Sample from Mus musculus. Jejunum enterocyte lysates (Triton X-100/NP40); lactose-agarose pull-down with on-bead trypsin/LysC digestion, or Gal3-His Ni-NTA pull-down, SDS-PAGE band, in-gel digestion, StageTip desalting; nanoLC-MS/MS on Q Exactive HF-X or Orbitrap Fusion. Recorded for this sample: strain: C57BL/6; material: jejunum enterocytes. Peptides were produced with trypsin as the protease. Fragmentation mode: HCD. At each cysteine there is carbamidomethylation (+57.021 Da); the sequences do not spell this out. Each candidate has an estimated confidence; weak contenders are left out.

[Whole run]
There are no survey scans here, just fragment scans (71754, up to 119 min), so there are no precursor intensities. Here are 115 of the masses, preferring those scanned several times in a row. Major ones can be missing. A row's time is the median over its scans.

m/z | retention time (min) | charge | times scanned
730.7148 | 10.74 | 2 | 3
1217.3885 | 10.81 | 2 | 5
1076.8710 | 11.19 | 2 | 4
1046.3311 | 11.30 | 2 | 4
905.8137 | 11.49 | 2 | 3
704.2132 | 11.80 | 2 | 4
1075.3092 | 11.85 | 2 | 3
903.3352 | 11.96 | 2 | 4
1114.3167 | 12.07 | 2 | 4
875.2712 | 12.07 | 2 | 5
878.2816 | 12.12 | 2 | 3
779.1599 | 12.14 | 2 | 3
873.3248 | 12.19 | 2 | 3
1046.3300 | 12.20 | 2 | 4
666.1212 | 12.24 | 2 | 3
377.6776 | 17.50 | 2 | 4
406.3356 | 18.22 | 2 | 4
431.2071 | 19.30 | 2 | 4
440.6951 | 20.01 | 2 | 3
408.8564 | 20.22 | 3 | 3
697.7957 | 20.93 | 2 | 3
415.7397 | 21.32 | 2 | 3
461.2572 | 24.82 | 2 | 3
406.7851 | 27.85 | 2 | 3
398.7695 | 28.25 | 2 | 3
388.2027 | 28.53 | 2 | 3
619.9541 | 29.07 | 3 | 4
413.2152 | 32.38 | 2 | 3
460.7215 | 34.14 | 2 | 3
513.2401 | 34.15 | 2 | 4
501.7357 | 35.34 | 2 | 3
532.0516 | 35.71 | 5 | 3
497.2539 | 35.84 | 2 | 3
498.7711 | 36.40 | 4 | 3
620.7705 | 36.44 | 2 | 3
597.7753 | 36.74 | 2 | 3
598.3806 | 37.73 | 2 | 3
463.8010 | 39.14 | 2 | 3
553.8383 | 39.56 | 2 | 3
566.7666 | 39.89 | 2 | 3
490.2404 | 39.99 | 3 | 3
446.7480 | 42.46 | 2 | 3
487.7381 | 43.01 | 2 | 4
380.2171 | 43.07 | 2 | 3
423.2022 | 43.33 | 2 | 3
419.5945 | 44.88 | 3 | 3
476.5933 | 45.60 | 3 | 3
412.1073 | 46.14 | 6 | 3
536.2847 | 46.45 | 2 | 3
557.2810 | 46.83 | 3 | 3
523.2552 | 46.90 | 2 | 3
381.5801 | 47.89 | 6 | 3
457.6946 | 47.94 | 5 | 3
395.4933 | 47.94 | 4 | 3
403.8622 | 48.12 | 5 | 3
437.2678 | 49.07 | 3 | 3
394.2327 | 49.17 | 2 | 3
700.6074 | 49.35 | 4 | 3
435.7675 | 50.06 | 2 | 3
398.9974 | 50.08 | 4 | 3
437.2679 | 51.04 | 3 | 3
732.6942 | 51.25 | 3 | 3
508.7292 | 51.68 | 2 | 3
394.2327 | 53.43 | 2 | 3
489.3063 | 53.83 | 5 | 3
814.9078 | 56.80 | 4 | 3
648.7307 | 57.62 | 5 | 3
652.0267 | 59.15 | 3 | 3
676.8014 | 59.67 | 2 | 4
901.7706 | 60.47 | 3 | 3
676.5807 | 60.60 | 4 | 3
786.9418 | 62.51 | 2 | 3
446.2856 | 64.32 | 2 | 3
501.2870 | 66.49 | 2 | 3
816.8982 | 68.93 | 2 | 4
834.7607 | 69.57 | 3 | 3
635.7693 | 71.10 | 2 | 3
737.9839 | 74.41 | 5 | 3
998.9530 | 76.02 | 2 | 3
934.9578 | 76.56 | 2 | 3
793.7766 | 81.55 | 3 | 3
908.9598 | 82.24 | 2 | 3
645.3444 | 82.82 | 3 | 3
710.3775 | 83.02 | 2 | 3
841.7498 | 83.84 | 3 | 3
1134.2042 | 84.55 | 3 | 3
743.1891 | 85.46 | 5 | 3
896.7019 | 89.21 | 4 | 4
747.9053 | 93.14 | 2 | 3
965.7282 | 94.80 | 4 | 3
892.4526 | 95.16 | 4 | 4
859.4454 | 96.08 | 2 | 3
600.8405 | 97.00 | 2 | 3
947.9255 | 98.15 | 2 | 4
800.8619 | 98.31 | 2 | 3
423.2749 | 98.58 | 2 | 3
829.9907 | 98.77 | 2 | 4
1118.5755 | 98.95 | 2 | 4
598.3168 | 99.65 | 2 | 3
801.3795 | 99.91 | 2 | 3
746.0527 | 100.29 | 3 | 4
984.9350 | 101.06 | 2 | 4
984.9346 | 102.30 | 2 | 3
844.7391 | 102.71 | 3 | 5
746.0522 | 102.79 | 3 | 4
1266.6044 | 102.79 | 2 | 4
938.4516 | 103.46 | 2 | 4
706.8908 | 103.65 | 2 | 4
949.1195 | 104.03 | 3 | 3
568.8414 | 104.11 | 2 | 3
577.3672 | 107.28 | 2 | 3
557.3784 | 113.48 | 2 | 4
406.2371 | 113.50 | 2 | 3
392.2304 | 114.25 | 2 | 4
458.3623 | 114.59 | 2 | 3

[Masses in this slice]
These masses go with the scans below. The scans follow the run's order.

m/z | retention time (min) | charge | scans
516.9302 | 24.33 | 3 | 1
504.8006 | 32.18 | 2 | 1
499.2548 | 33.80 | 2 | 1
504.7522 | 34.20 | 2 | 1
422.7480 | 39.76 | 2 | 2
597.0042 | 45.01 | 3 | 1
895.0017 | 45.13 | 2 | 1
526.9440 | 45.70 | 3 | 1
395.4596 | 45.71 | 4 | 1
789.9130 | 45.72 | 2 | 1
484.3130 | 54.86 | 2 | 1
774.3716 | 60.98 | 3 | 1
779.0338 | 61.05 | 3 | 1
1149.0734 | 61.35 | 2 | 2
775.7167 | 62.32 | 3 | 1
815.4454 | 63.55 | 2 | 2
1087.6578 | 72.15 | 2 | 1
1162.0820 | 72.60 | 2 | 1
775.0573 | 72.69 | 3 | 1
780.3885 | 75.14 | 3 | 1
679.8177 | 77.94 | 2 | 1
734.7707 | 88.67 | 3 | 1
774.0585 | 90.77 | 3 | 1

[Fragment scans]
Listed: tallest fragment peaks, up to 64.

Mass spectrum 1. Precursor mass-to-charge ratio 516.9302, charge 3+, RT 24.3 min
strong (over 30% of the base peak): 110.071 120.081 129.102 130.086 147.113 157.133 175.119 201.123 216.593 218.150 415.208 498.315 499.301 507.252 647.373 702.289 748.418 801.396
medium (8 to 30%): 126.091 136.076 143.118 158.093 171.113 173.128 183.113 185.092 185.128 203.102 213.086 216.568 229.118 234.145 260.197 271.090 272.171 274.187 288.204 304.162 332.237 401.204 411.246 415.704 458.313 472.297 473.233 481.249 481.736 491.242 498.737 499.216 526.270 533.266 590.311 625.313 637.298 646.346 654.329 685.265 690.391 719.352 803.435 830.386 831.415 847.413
Peak labels: y1 (147.113); y2 (218.150); y6 (647.373); y7 (748.418); y12(2+) (625.313); b1 (171.113); b3 (401.204); b6 (702.289); y1-H2O (129.102); y1-NH3 (130.086); y2-NH3 (201.123); b6-NH3 (685.265); a1 (143.118)
Shortlist:
- [Acetyl]-KETEGDVTSVKDAK (confidence 90%)

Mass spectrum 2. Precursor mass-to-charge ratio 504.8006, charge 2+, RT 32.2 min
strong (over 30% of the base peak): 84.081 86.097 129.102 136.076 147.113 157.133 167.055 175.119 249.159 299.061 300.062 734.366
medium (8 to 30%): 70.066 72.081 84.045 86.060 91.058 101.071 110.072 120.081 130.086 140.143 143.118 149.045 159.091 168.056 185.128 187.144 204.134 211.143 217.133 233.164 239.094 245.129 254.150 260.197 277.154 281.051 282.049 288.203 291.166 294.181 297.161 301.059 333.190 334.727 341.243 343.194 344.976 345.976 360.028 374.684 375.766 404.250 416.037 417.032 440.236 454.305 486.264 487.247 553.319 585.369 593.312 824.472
Peak labels: y1 (175.119); y4 (440.236); y5 (553.319); y8 (824.472); b2 (185.128); b4 (343.194); a2 (157.133); Imm-L/I (86.097); Imm-H (110.072)
Shortlist:
- AIGTIIGHAR (confidence 60%)
- anything else (confidence 40%)

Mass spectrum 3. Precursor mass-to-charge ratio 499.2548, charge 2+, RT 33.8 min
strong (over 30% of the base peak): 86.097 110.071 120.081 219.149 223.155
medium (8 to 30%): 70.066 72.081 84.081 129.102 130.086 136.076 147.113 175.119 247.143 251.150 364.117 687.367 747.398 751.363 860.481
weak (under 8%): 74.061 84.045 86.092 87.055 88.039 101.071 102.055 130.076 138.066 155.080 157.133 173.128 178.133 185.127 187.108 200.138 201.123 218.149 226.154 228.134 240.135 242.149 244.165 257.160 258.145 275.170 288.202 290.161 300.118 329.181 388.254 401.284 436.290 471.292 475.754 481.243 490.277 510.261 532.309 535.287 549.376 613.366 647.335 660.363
Peak labels: y1 (147.113); y2 (275.170); y3 (388.254); y4 (535.287); y6 (751.363); b2 (247.143); y1-H2O (129.102); y1-NH3 (130.086); y2-H2O (257.160); y2-NH3 (258.145); y4-CH4SO (471.292); y6-CH4SO (687.367); a2 (219.149); internal-VS (187.108); internal-LQ (242.149); internal-SEM[Oxidation] (364.117); Imm-V (72.081); Imm-E-H2O (84.045); Imm-K-NH3 (84.081); Imm-L/I (86.097); Imm-Q (101.071); Imm-E (102.055); Imm-F (120.081)
Shortlist:
- FVSEM[Oxidation]LQK (confidence 99%)

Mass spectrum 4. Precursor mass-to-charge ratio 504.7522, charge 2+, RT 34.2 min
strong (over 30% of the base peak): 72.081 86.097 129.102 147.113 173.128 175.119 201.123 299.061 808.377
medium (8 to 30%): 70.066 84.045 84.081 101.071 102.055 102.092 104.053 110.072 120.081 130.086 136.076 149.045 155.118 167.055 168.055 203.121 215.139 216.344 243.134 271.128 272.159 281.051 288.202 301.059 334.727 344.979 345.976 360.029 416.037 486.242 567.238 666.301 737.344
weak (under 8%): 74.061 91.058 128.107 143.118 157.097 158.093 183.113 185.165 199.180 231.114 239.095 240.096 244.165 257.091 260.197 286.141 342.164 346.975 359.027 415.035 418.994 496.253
Peak labels: y1 (175.119); y4 (567.238); y5 (666.301); y6 (737.344); y7 (808.377); b2 (201.123); b3 (272.159); y1-NH3 (158.093); b2-H2O (183.113); a1 (74.061); a2 (173.128); a3 (244.165); Imm-V (72.081); Imm-M (104.053)
Shortlist:
- TVAAVMTCR (confidence 99%)

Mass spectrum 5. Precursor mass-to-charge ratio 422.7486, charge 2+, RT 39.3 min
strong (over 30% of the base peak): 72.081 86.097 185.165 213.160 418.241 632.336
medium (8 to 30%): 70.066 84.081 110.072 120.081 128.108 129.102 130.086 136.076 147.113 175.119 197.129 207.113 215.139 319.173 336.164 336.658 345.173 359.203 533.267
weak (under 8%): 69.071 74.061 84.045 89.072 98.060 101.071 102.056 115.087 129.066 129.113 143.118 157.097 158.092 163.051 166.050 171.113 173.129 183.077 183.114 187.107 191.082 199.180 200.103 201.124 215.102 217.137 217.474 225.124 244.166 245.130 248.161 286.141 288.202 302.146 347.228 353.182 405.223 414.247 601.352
Peak labels: y1 (175.119); y3 (319.173); y4 (418.241); y5 (533.267); y6 (632.336); b2 (213.160); y1-NH3 (158.092); y3-NH3 (302.146); a2 (185.165); internal-VG-CO (129.102); internal-VG (157.097); internal-VD-CO (187.107); internal-VD (215.102); Imm-V (72.081); Imm-L/I (86.097); Imm-R (129.113)
Shortlist:
- VLVDVGSR (confidence 99%)

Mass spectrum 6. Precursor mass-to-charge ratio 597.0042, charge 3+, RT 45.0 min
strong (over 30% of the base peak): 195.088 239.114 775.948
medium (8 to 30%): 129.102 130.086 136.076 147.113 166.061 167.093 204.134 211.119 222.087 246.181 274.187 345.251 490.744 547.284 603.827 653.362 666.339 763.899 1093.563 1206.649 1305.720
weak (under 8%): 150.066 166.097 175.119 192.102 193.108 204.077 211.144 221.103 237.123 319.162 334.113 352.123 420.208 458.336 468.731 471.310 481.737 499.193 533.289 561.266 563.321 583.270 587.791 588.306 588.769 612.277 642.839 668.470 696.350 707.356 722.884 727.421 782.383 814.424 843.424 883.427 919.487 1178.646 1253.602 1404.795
Peak labels: y1 (147.113); y2 (246.181); y3 (345.251); y4 (458.336); y6 (668.470); y13(2+) (727.421); y14(2+) (775.948); y15(3+) (563.321); b2 (239.114); b10(2+) (561.266); b12(2+) (666.339); b13(2+) (722.884); y1-H2O (129.102); y1-NH3 (130.086); b2-H2O (221.103); b14-NH3(2+) (763.899); a2 (211.119); internal-PI (211.144)
Shortlist:
- THPGNRDLETPIIVVK (confidence 90%)

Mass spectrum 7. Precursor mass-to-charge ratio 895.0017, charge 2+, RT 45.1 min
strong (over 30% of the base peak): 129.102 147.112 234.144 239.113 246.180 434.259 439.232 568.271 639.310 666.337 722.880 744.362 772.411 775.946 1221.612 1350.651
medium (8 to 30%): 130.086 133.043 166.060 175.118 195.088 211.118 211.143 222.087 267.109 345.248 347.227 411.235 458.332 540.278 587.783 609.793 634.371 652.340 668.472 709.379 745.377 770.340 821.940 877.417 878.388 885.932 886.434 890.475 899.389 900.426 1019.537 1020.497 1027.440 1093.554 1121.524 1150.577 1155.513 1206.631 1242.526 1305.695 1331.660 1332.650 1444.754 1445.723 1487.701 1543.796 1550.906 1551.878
Same neutral mass as scan 6, in a different charge state and at about the same time. Recurring here: that scan's b12(2+), b13(2+), y1, y2, y3, y4, y6 and y14(2+).
Peak labels: y1 (147.112); y2 (246.180); y3 (345.248); y4 (458.332); y6 (668.472); y14 (1550.906); y14(2+) (775.946); b2 (239.113); b9 (1020.497); b10 (1121.524); b11(2+) (609.793); b12 (1331.660); b12(2+) (666.337); b13 (1444.754); b13(2+) (722.880); b14 (1543.796); b14(2+) (772.411); b15(2+) (821.940); y1-H2O (129.102); y1-NH3 (130.086); a2 (211.118); internal-PI (211.143)
Shortlist:
- THPGNRDLETPIIVVK (confidence 99%)

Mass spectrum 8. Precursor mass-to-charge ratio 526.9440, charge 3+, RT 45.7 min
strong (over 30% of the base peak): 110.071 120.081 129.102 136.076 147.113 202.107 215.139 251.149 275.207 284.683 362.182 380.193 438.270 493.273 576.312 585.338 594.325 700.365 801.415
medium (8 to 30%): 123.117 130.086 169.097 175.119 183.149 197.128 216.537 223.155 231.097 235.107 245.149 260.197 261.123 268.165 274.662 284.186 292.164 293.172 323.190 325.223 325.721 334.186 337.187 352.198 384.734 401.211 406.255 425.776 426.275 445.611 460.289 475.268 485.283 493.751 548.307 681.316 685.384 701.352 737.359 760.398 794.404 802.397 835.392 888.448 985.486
Peak labels: y1 (147.113); y2 (275.207); y3 (438.270); y4 (585.338); y4(2+) (293.172); y5 (700.365); y6 (801.415); y6(2+) (401.211); y7 (888.448); y8 (985.486); b3 (380.193); b4 (493.273); b5 (594.325); y1-H2O (129.102); y1-NH3 (130.086); b3-H2O (362.182); b4-H2O (475.268); b5-H2O (576.312); b6-H2O(2+) (337.187); b7-H2O (760.398); a2 (215.139); a3 (352.198); internal-IH-CO (223.155); internal-IH (251.149); internal-YK (292.164); Imm-H (110.071); Imm-F (120.081); Imm-Y (136.076)
Shortlist:
- EIHLTPSTDFYKK (confidence 99%)

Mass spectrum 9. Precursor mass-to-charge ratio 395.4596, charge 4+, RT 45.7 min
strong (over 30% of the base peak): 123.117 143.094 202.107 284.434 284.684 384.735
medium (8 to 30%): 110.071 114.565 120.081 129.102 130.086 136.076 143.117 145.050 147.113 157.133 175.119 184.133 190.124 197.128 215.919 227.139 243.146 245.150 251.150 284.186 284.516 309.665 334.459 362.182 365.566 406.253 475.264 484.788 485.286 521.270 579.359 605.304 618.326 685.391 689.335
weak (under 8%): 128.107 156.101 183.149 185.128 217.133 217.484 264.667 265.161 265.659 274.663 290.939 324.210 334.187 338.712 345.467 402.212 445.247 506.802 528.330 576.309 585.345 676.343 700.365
Same neutral mass as scan 8, in a different charge state and at about the same time. Recurring here: that scan's y1, y4 and y5.
Peak labels: y1 (147.113); y4 (585.345); y5 (700.365); y1-H2O (129.102); y1-NH3 (130.086); b3-H2O (362.182); b4-H2O (475.264); b5-H2O (576.309); Imm-H (110.071); Imm-F (120.081); Imm-Y (136.076)
Shortlist:
- EIHLTPSTDFYKK (confidence 90%)

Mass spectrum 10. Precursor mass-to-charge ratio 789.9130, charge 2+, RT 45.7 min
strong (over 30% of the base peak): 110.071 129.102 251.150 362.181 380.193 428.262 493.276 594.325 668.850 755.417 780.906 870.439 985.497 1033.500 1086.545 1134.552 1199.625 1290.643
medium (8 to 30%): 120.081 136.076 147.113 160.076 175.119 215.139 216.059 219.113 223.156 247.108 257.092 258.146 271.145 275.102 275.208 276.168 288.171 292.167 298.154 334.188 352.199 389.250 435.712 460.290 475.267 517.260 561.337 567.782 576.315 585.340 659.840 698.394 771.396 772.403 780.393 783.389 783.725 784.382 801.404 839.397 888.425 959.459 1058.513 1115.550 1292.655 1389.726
The same neutral mass as scan 8, in a different charge state and at about the same time. Shared peaks include that scan's b3, b4, b5, y1, y2, y4 and y8.
Peak labels: y1 (147.113); y2 (275.208); y4 (585.340); y8 (985.497); y9 (1086.545); y10 (1199.625); y11(2+) (668.850); b3 (380.193); b4 (493.276); b5 (594.325); y1-H2O (129.102); y6-NH3 (784.382); y7-H2O (870.439); y11-H2O(2+) (659.840); b3-H2O (362.181); b4-H2O (475.267); b5-H2O (576.315); a2 (215.139); a3 (352.199); precursor-H2O(2+) (780.906); internal-IH-CO (223.156); internal-IH (251.150); internal-YK (292.167); Imm-H (110.071); Imm-F (120.081); Imm-Y (136.076)
Shortlist:
- EIHLTPSTDFYKK (confidence 99%)

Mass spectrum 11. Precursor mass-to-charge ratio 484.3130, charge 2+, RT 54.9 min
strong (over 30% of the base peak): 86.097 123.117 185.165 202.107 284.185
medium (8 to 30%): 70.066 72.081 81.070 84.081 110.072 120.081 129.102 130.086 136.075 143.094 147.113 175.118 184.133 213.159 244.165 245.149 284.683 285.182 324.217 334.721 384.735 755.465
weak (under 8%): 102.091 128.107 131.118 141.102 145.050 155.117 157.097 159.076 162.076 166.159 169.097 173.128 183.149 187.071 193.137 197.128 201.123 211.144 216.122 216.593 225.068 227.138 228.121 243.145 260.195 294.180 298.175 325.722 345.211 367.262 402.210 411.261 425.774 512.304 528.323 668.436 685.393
Peak labels: y1 (147.113); y2 (244.165); y3 (345.211); y6 (668.436); y6(2+) (334.721); y7 (755.465); b2 (213.159); y1-H2O (129.102); y1-NH3 (130.086); y2-NH3 (227.138); y8-H2O(2+) (425.774); a2 (185.165); internal-ISP (298.175); internal-ISPL (411.261); Imm-P (70.066); Imm-V (72.081); Imm-K-NH3 (84.081); Imm-L/I (86.097)
Shortlist:
- VISPLLTPK (confidence 99%)

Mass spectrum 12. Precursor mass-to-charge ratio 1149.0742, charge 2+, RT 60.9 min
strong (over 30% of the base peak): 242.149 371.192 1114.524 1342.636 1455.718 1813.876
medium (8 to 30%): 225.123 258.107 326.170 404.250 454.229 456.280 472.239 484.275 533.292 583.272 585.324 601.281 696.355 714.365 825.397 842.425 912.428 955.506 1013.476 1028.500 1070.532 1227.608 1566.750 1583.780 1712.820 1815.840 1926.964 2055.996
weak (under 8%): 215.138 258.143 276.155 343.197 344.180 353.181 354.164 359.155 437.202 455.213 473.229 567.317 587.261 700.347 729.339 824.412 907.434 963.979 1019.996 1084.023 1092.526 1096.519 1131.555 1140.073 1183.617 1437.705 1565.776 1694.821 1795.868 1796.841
Peak labels: y2 (276.155); y3 (404.250); y4 (533.292); y5 (696.355); y6 (825.397); y7 (912.428); y8 (1013.476); y9 (1114.524); y10 (1227.608); y11 (1342.636); y12 (1455.718); y13 (1583.780); y14 (1712.820); y15 (1813.876); y15(2+) (907.434); y16 (1926.964); y16(2+) (963.979); y17 (2055.996); y17(2+) (1028.500); y18(2+) (1092.526); b2 (242.149); b3 (371.192); b4 (484.275); b5 (585.324); b6 (714.365); b7 (842.425); b8 (955.506); b9 (1070.532); b10 (1183.617); y2-H2O (258.143); y9-H2O (1096.519); y12-H2O (1437.705); y13-H2O (1565.776); y13-NH3 (1566.750); y14-H2O (1694.821); y15-H2O (1795.868); y15-NH3 (1796.841); y17-NH3(2+) (1019.996); y18-NH3(2+) (1084.023); b2-NH3 (225.123); b3-H2O (353.181); b3-NH3 (354.164); b5-H2O (567.317); b7-H2O (824.412); a3 (343.197); a4 (456.280); precursor-H2O(2+) (1140.073); internal-IT (215.138); internal-QE (258.107); internal-EIT-H2O (326.170); internal-EIT (344.180); internal-TEQ (359.155); internal-QEIT (472.239)
Shortlist:
- IQEITEQLDITTSEYEKEK (confidence 99%)

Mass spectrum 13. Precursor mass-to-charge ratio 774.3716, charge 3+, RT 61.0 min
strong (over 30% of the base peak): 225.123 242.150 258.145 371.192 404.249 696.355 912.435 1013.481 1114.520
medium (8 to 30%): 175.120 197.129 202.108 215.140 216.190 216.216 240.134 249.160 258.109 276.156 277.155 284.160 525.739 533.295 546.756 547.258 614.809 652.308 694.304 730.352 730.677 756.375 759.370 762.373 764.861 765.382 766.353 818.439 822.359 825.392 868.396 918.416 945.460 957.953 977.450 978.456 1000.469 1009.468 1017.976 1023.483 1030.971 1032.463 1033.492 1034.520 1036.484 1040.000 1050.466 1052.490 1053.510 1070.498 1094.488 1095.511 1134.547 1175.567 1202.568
Relative to scan 12, the neutral mass is about 23.96 Da heavier. Shared peaks include scan 12's y2, y3, y4, y5, y6, y7, y8 and y9. Shifted by that mass: that scan's b9 to 1094.488.
Peak labels: y2 (276.156); y3 (404.249); y4 (533.295); y5 (696.355); y6 (825.392); y7 (912.435); y8 (1013.481); y9 (1114.520); b2 (242.150); b3 (371.192); b9 (1094.488); b17(2+) (1023.483); y2-H2O (258.145); y18-H2O(2+) (1095.511); b2-NH3 (225.123); internal-IT-H2O (197.129); internal-IT (215.140); internal-QE (258.109)
Shortlist:
- IQEITEQLDITTSEYEKEK with an aluminium ion in place of three protons (+23.958 Da); the site is not settled (confidence 90%)

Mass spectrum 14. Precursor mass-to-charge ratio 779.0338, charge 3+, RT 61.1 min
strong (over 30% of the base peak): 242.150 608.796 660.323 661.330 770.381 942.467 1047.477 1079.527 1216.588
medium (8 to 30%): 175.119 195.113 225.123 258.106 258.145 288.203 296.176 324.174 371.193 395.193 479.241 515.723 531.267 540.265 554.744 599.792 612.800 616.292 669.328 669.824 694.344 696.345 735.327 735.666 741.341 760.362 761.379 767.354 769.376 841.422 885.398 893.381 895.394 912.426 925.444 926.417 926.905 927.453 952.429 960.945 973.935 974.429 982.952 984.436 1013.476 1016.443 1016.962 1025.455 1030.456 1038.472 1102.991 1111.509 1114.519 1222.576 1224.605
Against scan 12, this peptide measures about 37.95 Da heavier. Recurring here: scan 12's b2, b3, y5, y7, y8 and y9. Shifted by that mass, divided by the ion's charge: scan 12's y15(2+) to 926.417, y16(2+) to 982.952, y17(2+) to 1047.477, y18(2+) to 1111.509.
Peak labels: y5 (696.345); y7 (912.426); y8 (1013.476); y9 (1114.519); y15(2+) (926.417); y16(2+) (982.952); y17(2+) (1047.477); y18(2+) (1111.509); y18(3+) (741.341); b2 (242.150); b3 (371.193); b17(2+) (1030.456); y2-H2O (258.145); y7-NH3 (895.394); y16-H2O(2+) (973.935); y16-NH3(2+) (974.429); y17-H2O(2+) (1038.472); y18-NH3(2+) (1102.991); b2-NH3 (225.123)
Shortlist:
- IQEITEQLDITTSEYEKEK with a calcium ion in place of two protons (+37.947 Da); the site is not settled (confidence 90%)

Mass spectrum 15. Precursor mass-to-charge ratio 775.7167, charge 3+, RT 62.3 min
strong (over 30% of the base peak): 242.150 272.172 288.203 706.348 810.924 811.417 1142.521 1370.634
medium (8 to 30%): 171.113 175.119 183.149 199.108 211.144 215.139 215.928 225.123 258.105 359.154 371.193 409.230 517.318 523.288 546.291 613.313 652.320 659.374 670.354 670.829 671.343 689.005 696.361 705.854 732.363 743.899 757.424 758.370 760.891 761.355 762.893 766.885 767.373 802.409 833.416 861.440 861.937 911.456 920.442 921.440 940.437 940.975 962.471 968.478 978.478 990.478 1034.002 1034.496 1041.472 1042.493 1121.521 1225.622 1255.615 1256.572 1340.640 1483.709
Relative to scan 12, the neutral mass is about 27.99 Da heavier. Recurring here: that scan's b2, b3 and y5. Shifted by that mass: scan 12's y7 to 940.437, y8 to 1041.472, y9 to 1142.521, y10 to 1255.615, y11 to 1370.634.
Peak labels: y5 (696.361); y7 (940.437); y8 (1041.472); y9 (1142.521); y10 (1255.615); y11 (1370.634); y12 (1483.709); y15(2+) (921.440); y16(3+) (652.320); y17(2+) (1042.493); b2 (242.150); b3 (371.193); y17-NH3(2+) (1034.002); b2-NH3 (225.123); internal-TEQ (359.154); y17-NH3(2+) M+1 (1034.496)
Shortlist:
- IQEITEQLDITTS[Formyl]EYEKEK (confidence 85%)
- anything else (confidence 15%)

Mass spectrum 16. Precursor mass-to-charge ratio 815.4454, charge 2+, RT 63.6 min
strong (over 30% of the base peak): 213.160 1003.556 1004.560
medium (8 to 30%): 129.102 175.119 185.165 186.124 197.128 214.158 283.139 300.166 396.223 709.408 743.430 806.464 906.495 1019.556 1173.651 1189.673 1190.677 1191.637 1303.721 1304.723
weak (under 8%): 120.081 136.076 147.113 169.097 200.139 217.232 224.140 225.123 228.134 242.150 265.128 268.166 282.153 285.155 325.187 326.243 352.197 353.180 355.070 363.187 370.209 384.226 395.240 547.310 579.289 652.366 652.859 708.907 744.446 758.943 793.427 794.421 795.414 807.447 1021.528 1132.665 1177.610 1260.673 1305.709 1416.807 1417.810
Peak labels: y1 (147.113); y3 (363.187); y5 (547.310); y7 (743.430); y8 (906.495); y11 (1173.651); y12 (1260.673); b2 (242.150); b3 (370.209); y1-H2O (129.102); b2-H2O (224.140); b2-NH3 (225.123); b3-H2O (352.197); b3-NH3 (353.180); a2 (214.158); Imm-Y (136.076)
Shortlist:
- QLQSPAVYPVALSEK (confidence 99%)

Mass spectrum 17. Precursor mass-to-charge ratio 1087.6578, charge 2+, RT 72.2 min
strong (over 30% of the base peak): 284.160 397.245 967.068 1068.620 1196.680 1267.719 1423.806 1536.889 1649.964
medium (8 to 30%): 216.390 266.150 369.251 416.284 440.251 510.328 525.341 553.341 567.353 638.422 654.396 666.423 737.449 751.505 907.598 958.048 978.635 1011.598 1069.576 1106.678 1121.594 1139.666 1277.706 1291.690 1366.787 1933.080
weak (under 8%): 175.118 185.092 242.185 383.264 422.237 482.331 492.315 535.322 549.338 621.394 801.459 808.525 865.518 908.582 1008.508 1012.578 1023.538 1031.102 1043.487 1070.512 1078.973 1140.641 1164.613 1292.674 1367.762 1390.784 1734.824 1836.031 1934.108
Peak labels: y4 (416.284); y5 (553.341); y6 (654.396); y7 (801.459); y9 (1011.598); y10 (1068.620); y11 (1139.666); y12 (1196.680); y13 (1267.719); y14 (1366.787); y15 (1423.806); y16 (1536.889); y17 (1649.964); y20(2+) (967.068); y21(2+) (1031.102); b2 (242.185); b5 (525.341); b6 (638.422); b7 (751.505); b8 (808.525); b9 (907.598); b10 (978.635); b12 (1106.678); b20(2+) (958.048); b6-NH3 (621.394); internal-PS (185.092); internal-PSV-H2O (266.150); internal-PSV (284.160); internal-VIIG (383.264); internal-PSVI (397.245); internal-PSVII (510.328); internal-PSVIIG (567.353)
Shortlist:
- LKPSVIIGVAGAGPLFTHGVIK (confidence 99%)

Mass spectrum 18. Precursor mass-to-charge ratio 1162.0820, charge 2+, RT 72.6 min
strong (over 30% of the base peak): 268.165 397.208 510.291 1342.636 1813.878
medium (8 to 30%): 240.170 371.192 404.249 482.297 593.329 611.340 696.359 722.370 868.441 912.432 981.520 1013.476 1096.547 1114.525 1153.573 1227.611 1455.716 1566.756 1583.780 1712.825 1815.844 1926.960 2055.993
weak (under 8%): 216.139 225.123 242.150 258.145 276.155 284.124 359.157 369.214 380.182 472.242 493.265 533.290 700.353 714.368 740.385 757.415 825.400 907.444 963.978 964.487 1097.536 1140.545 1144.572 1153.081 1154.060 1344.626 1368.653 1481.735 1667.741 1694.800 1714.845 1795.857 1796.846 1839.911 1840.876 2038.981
Relative to scan 12, the neutral mass is about 26.02 Da heavier. Shared peaks include scan 12's y12, y13, y14, y15, y15(2+), y16, y16(2+) and y17. Moved by the same mass: scan 12's b2 to 268.165, b3 to 397.208, b4 to 510.291, b5 to 611.340, b6 to 740.385.
Peak labels: y2 (276.155); y3 (404.249); y4 (533.290); y5 (696.359); y6 (825.400); y7 (912.432); y8 (1013.476); y9 (1114.525); y10 (1227.611); y11 (1342.636); y12 (1455.716); y13 (1583.780); y14 (1712.825); y15 (1813.878); y15(2+) (907.444); y16 (1926.960); y16(2+) (963.978); y17 (2055.993); b2 (268.165); b3 (397.208); b4 (510.291); b5 (611.340); b6 (740.385); b7 (868.441); b8 (981.520); b9 (1096.547); y2-H2O (258.145); y13-NH3 (1566.756); y14-H2O (1694.800); y15-H2O (1795.857); y15-NH3 (1796.846); y17-NH3 (2038.981); b3-NH3 (380.182); b4-NH3 (493.265); b5-H2O (593.329); b6-H2O (722.370); b8-NH3 (964.487); b13-NH3 (1481.735); a2 (240.170); a3 (369.214); a4 (482.297); precursor-H2O(2+) (1153.081); precursor-NH3(2+) (1153.573); internal-QL (242.150); internal-TEQ (359.157); internal-QEI (371.192); internal-QEIT (472.242)
Shortlist:
- [Delta:H(2)C(2)]-IQEITEQLDITTSEYEKEK (confidence 80%)
- anything else (confidence 20%)

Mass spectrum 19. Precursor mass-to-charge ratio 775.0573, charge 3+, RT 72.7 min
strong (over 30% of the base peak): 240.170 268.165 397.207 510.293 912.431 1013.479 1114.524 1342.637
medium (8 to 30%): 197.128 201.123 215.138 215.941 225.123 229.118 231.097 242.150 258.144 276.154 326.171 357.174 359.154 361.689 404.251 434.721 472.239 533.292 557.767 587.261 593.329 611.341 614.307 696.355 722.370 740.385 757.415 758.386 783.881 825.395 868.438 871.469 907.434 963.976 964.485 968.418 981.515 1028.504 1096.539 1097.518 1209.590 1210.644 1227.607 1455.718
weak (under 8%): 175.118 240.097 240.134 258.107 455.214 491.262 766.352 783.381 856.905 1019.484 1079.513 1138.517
Compared with scan 12, this peptide measures about 26.02 Da heavier. Recurring here: scan 12's y8, y9, y10, y11, y12, y15(2+), y16(2+) and y17(2+). Shifted by that mass: scan 12's b2 to 268.165, b3 to 397.207, b4 to 510.293, b5 to 611.341, b6 to 740.385.
Peak labels: y2 (276.154); y3 (404.251); y4 (533.292); y5 (696.355); y6 (825.395); y7 (912.431); y8 (1013.479); y9 (1114.524); y9(2+) (557.767); y10 (1227.607); y10(2+) (614.307); y11 (1342.637); y12 (1455.718); y14(2+) (856.905); y15(2+) (907.434); y16(2+) (963.976); y17(2+) (1028.504); b2 (268.165); b3 (397.207); b4 (510.293); b5 (611.341); b6 (740.385); b7 (868.438); b8 (981.515); b9 (1096.539); y2-H2O (258.144); y10-H2O (1209.590); y13-H2O(2+) (783.381); y13-NH3(2+) (783.881); y17-H2O(2+) (1019.484); b5-H2O (593.329); b6-H2O (722.370); b8-NH3 (964.485); b9-NH3 (1079.513); a2 (240.170); internal-IT-H2O (197.128); internal-LD-CO (201.123); internal-IT (215.138); internal-LD (229.118); internal-TE (231.097); internal-QE-H2O (240.097); internal-QL (242.150); internal-QE (258.107); internal-QLD (357.174); internal-TEQ (359.154); internal-QEIT (472.239)
Shortlist:
- [Delta:H(2)C(2)]-IQEITEQLDITTSEYEKEK (confidence 90%)

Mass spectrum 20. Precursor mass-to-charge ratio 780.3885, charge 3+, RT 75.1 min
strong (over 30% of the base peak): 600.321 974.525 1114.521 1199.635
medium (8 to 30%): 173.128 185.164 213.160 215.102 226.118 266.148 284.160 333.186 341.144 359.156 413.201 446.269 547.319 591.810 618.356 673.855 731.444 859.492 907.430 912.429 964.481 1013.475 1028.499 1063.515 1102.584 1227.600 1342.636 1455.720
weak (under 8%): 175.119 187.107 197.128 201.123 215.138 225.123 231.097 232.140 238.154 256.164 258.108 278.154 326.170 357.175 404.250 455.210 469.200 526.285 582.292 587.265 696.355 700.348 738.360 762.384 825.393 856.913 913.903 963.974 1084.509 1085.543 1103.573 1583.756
Compared with scan 12, this peptide measures about 42.01 Da heavier. Recurring here: scan 12's y9, y10, y11, y12, y13, y15(2+), y16(2+) and y17(2+). Moved by the same mass: scan 12's b2 to 284.160, b3 to 413.201, b4 to 526.285.
Peak labels: y3 (404.250); y5 (696.355); y6 (825.393); y7 (912.429); y8 (1013.475); y9 (1114.521); y10 (1227.600); y11 (1342.636); y12 (1455.720); y13 (1583.756); y14(2+) (856.913); y15(2+) (907.430); y16(2+) (963.974); y17(2+) (1028.499); b2 (284.160); b3 (413.201); b4 (526.285); b2-H2O (266.148); b6-H2O (738.360); a2 (256.164); internal-TEQ-H2O (341.144); internal-QLD (357.175); internal-TEQ (359.156); y16(2+) M+1 (964.481)
Shortlist:
- [Acetyl]-IQEITEQLDITTSEYEKEK (confidence 85%)
- anything else (confidence 15%)

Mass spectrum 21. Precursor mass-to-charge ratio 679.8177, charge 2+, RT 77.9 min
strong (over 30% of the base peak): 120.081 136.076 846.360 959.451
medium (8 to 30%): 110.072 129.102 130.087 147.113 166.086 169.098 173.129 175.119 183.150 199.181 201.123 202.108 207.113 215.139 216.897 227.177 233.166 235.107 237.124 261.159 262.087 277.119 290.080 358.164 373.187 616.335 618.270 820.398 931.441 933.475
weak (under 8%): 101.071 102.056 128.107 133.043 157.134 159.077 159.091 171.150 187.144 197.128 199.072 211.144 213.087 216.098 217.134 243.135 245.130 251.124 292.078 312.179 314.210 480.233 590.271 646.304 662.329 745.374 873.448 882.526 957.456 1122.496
Peak labels: y1 (166.086); y2 (237.124); b2 (245.130); b5 (618.270); b6(2+) (358.164); b7 (846.360); b8 (959.451); b8(2+) (480.233); b9 (1122.496); a2 (217.134); a5 (590.271); internal-YA-CO (207.113); internal-YA (235.107); Imm-H (110.072); Imm-F (120.081); Imm-Y (136.076)
Shortlist:
- MIH[Oxidation]GYPMIYAF (confidence 60%)
- M[Oxidation]IHGYPMIYAF (confidence 35%)
Localization is not certain.

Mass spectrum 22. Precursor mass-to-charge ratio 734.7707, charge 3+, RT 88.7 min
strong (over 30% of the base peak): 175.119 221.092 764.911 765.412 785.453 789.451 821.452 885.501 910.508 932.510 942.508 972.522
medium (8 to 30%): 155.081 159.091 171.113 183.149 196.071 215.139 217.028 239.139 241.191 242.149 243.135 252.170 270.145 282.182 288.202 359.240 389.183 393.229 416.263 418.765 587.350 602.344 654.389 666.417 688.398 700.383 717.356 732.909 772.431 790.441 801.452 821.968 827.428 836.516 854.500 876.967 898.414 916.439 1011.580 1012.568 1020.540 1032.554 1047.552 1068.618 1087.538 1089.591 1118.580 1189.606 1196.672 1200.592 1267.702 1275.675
Peak labels: y6 (654.389); y7 (801.452); y9 (1011.580); y10 (1068.618); y12 (1196.672); y13 (1267.702); b6 (666.417); b8 (836.516); b8(2+) (418.765); b2-H2O (252.170); b13-H2O(2+) (587.350); b18-NH3(2+) (885.501)
Shortlist:
- [Formyl]-LKPSVIIGVAGAGPLFTHGVIK (confidence 20%)
- LKPS[Formyl]VIIGVAGAGPLFTHGVIK (confidence 10%)
- LK[Formyl]PSVIIGVAGAGPLFTHGVIK (confidence 5%)
- anything else (confidence 65%)
Localization is not certain.

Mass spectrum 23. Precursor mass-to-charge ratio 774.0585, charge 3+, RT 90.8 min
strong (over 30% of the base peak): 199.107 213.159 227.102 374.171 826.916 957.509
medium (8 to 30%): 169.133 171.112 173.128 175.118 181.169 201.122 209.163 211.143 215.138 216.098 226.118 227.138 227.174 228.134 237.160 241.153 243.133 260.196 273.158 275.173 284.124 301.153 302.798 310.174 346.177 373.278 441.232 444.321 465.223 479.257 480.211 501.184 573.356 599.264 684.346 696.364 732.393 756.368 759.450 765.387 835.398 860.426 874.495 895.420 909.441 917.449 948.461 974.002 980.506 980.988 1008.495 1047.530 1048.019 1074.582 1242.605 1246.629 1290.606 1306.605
Peak labels: y2 (260.196); y3 (373.278); y4 (444.321); y5 (573.356); y7 (759.450); y8 (874.495); y12 (1246.629); y16(2+) (860.426); y17(2+) (917.449); y18(2+) (974.002); y19(2+) (1047.530); b2 (227.102); b3 (374.171); b6-H2O (684.346); a2 (199.107); a3 (346.177)
Shortlist:
- [Delta:H(2)C(2)]-EAFLNTEDKGDSLDSVEALIK (confidence 90%)

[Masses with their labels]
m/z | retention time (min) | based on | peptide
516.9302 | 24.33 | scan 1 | [Acetyl]-KETEGDVTSVKDAK
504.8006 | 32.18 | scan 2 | AIGTIIGHAR (uncertain)
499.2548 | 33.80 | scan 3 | FVSEM[Oxidation]LQK
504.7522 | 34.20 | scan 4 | TVAAVMTCR
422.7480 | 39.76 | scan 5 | VLVDVGSR
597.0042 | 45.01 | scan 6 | THPGNRDLETPIIVVK
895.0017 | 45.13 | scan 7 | THPGNRDLETPIIVVK
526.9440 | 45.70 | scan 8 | EIHLTPSTDFYKK
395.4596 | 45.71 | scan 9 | EIHLTPSTDFYKK
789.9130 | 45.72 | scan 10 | EIHLTPSTDFYKK
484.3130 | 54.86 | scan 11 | VISPLLTPK
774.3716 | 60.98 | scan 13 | IQEITEQLDITTSEYEKEK, carrying an aluminium ion in place of three protons (+23.958 Da) at an undetermined site
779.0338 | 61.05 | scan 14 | IQEITEQLDITTSEYEKEK with a calcium ion in place of two protons (+37.947 Da) (unlocalised)
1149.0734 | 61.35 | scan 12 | IQEITEQLDITTSEYEKEK
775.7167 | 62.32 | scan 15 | IQEITEQLDITTS[Formyl]EYEKEK
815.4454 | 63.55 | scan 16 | QLQSPAVYPVALSEK
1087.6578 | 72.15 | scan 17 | LKPSVIIGVAGAGPLFTHGVIK
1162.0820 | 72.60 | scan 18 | [Delta:H(2)C(2)]-IQEITEQLDITTSEYEKEK (uncertain)
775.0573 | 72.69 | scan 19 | [Delta:H(2)C(2)]-IQEITEQLDITTSEYEKEK
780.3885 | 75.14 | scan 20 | [Acetyl]-IQEITEQLDITTSEYEKEK
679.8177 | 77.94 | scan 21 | MIH[Oxidation]GYPMIYAF (site uncertain)
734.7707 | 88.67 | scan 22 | [Formyl]-LKPSVIIGVAGAGPLFTHGVIK (only a guess)
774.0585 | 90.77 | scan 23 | [Delta:H(2)C(2)]-EAFLNTEDKGDSLDSVEALIK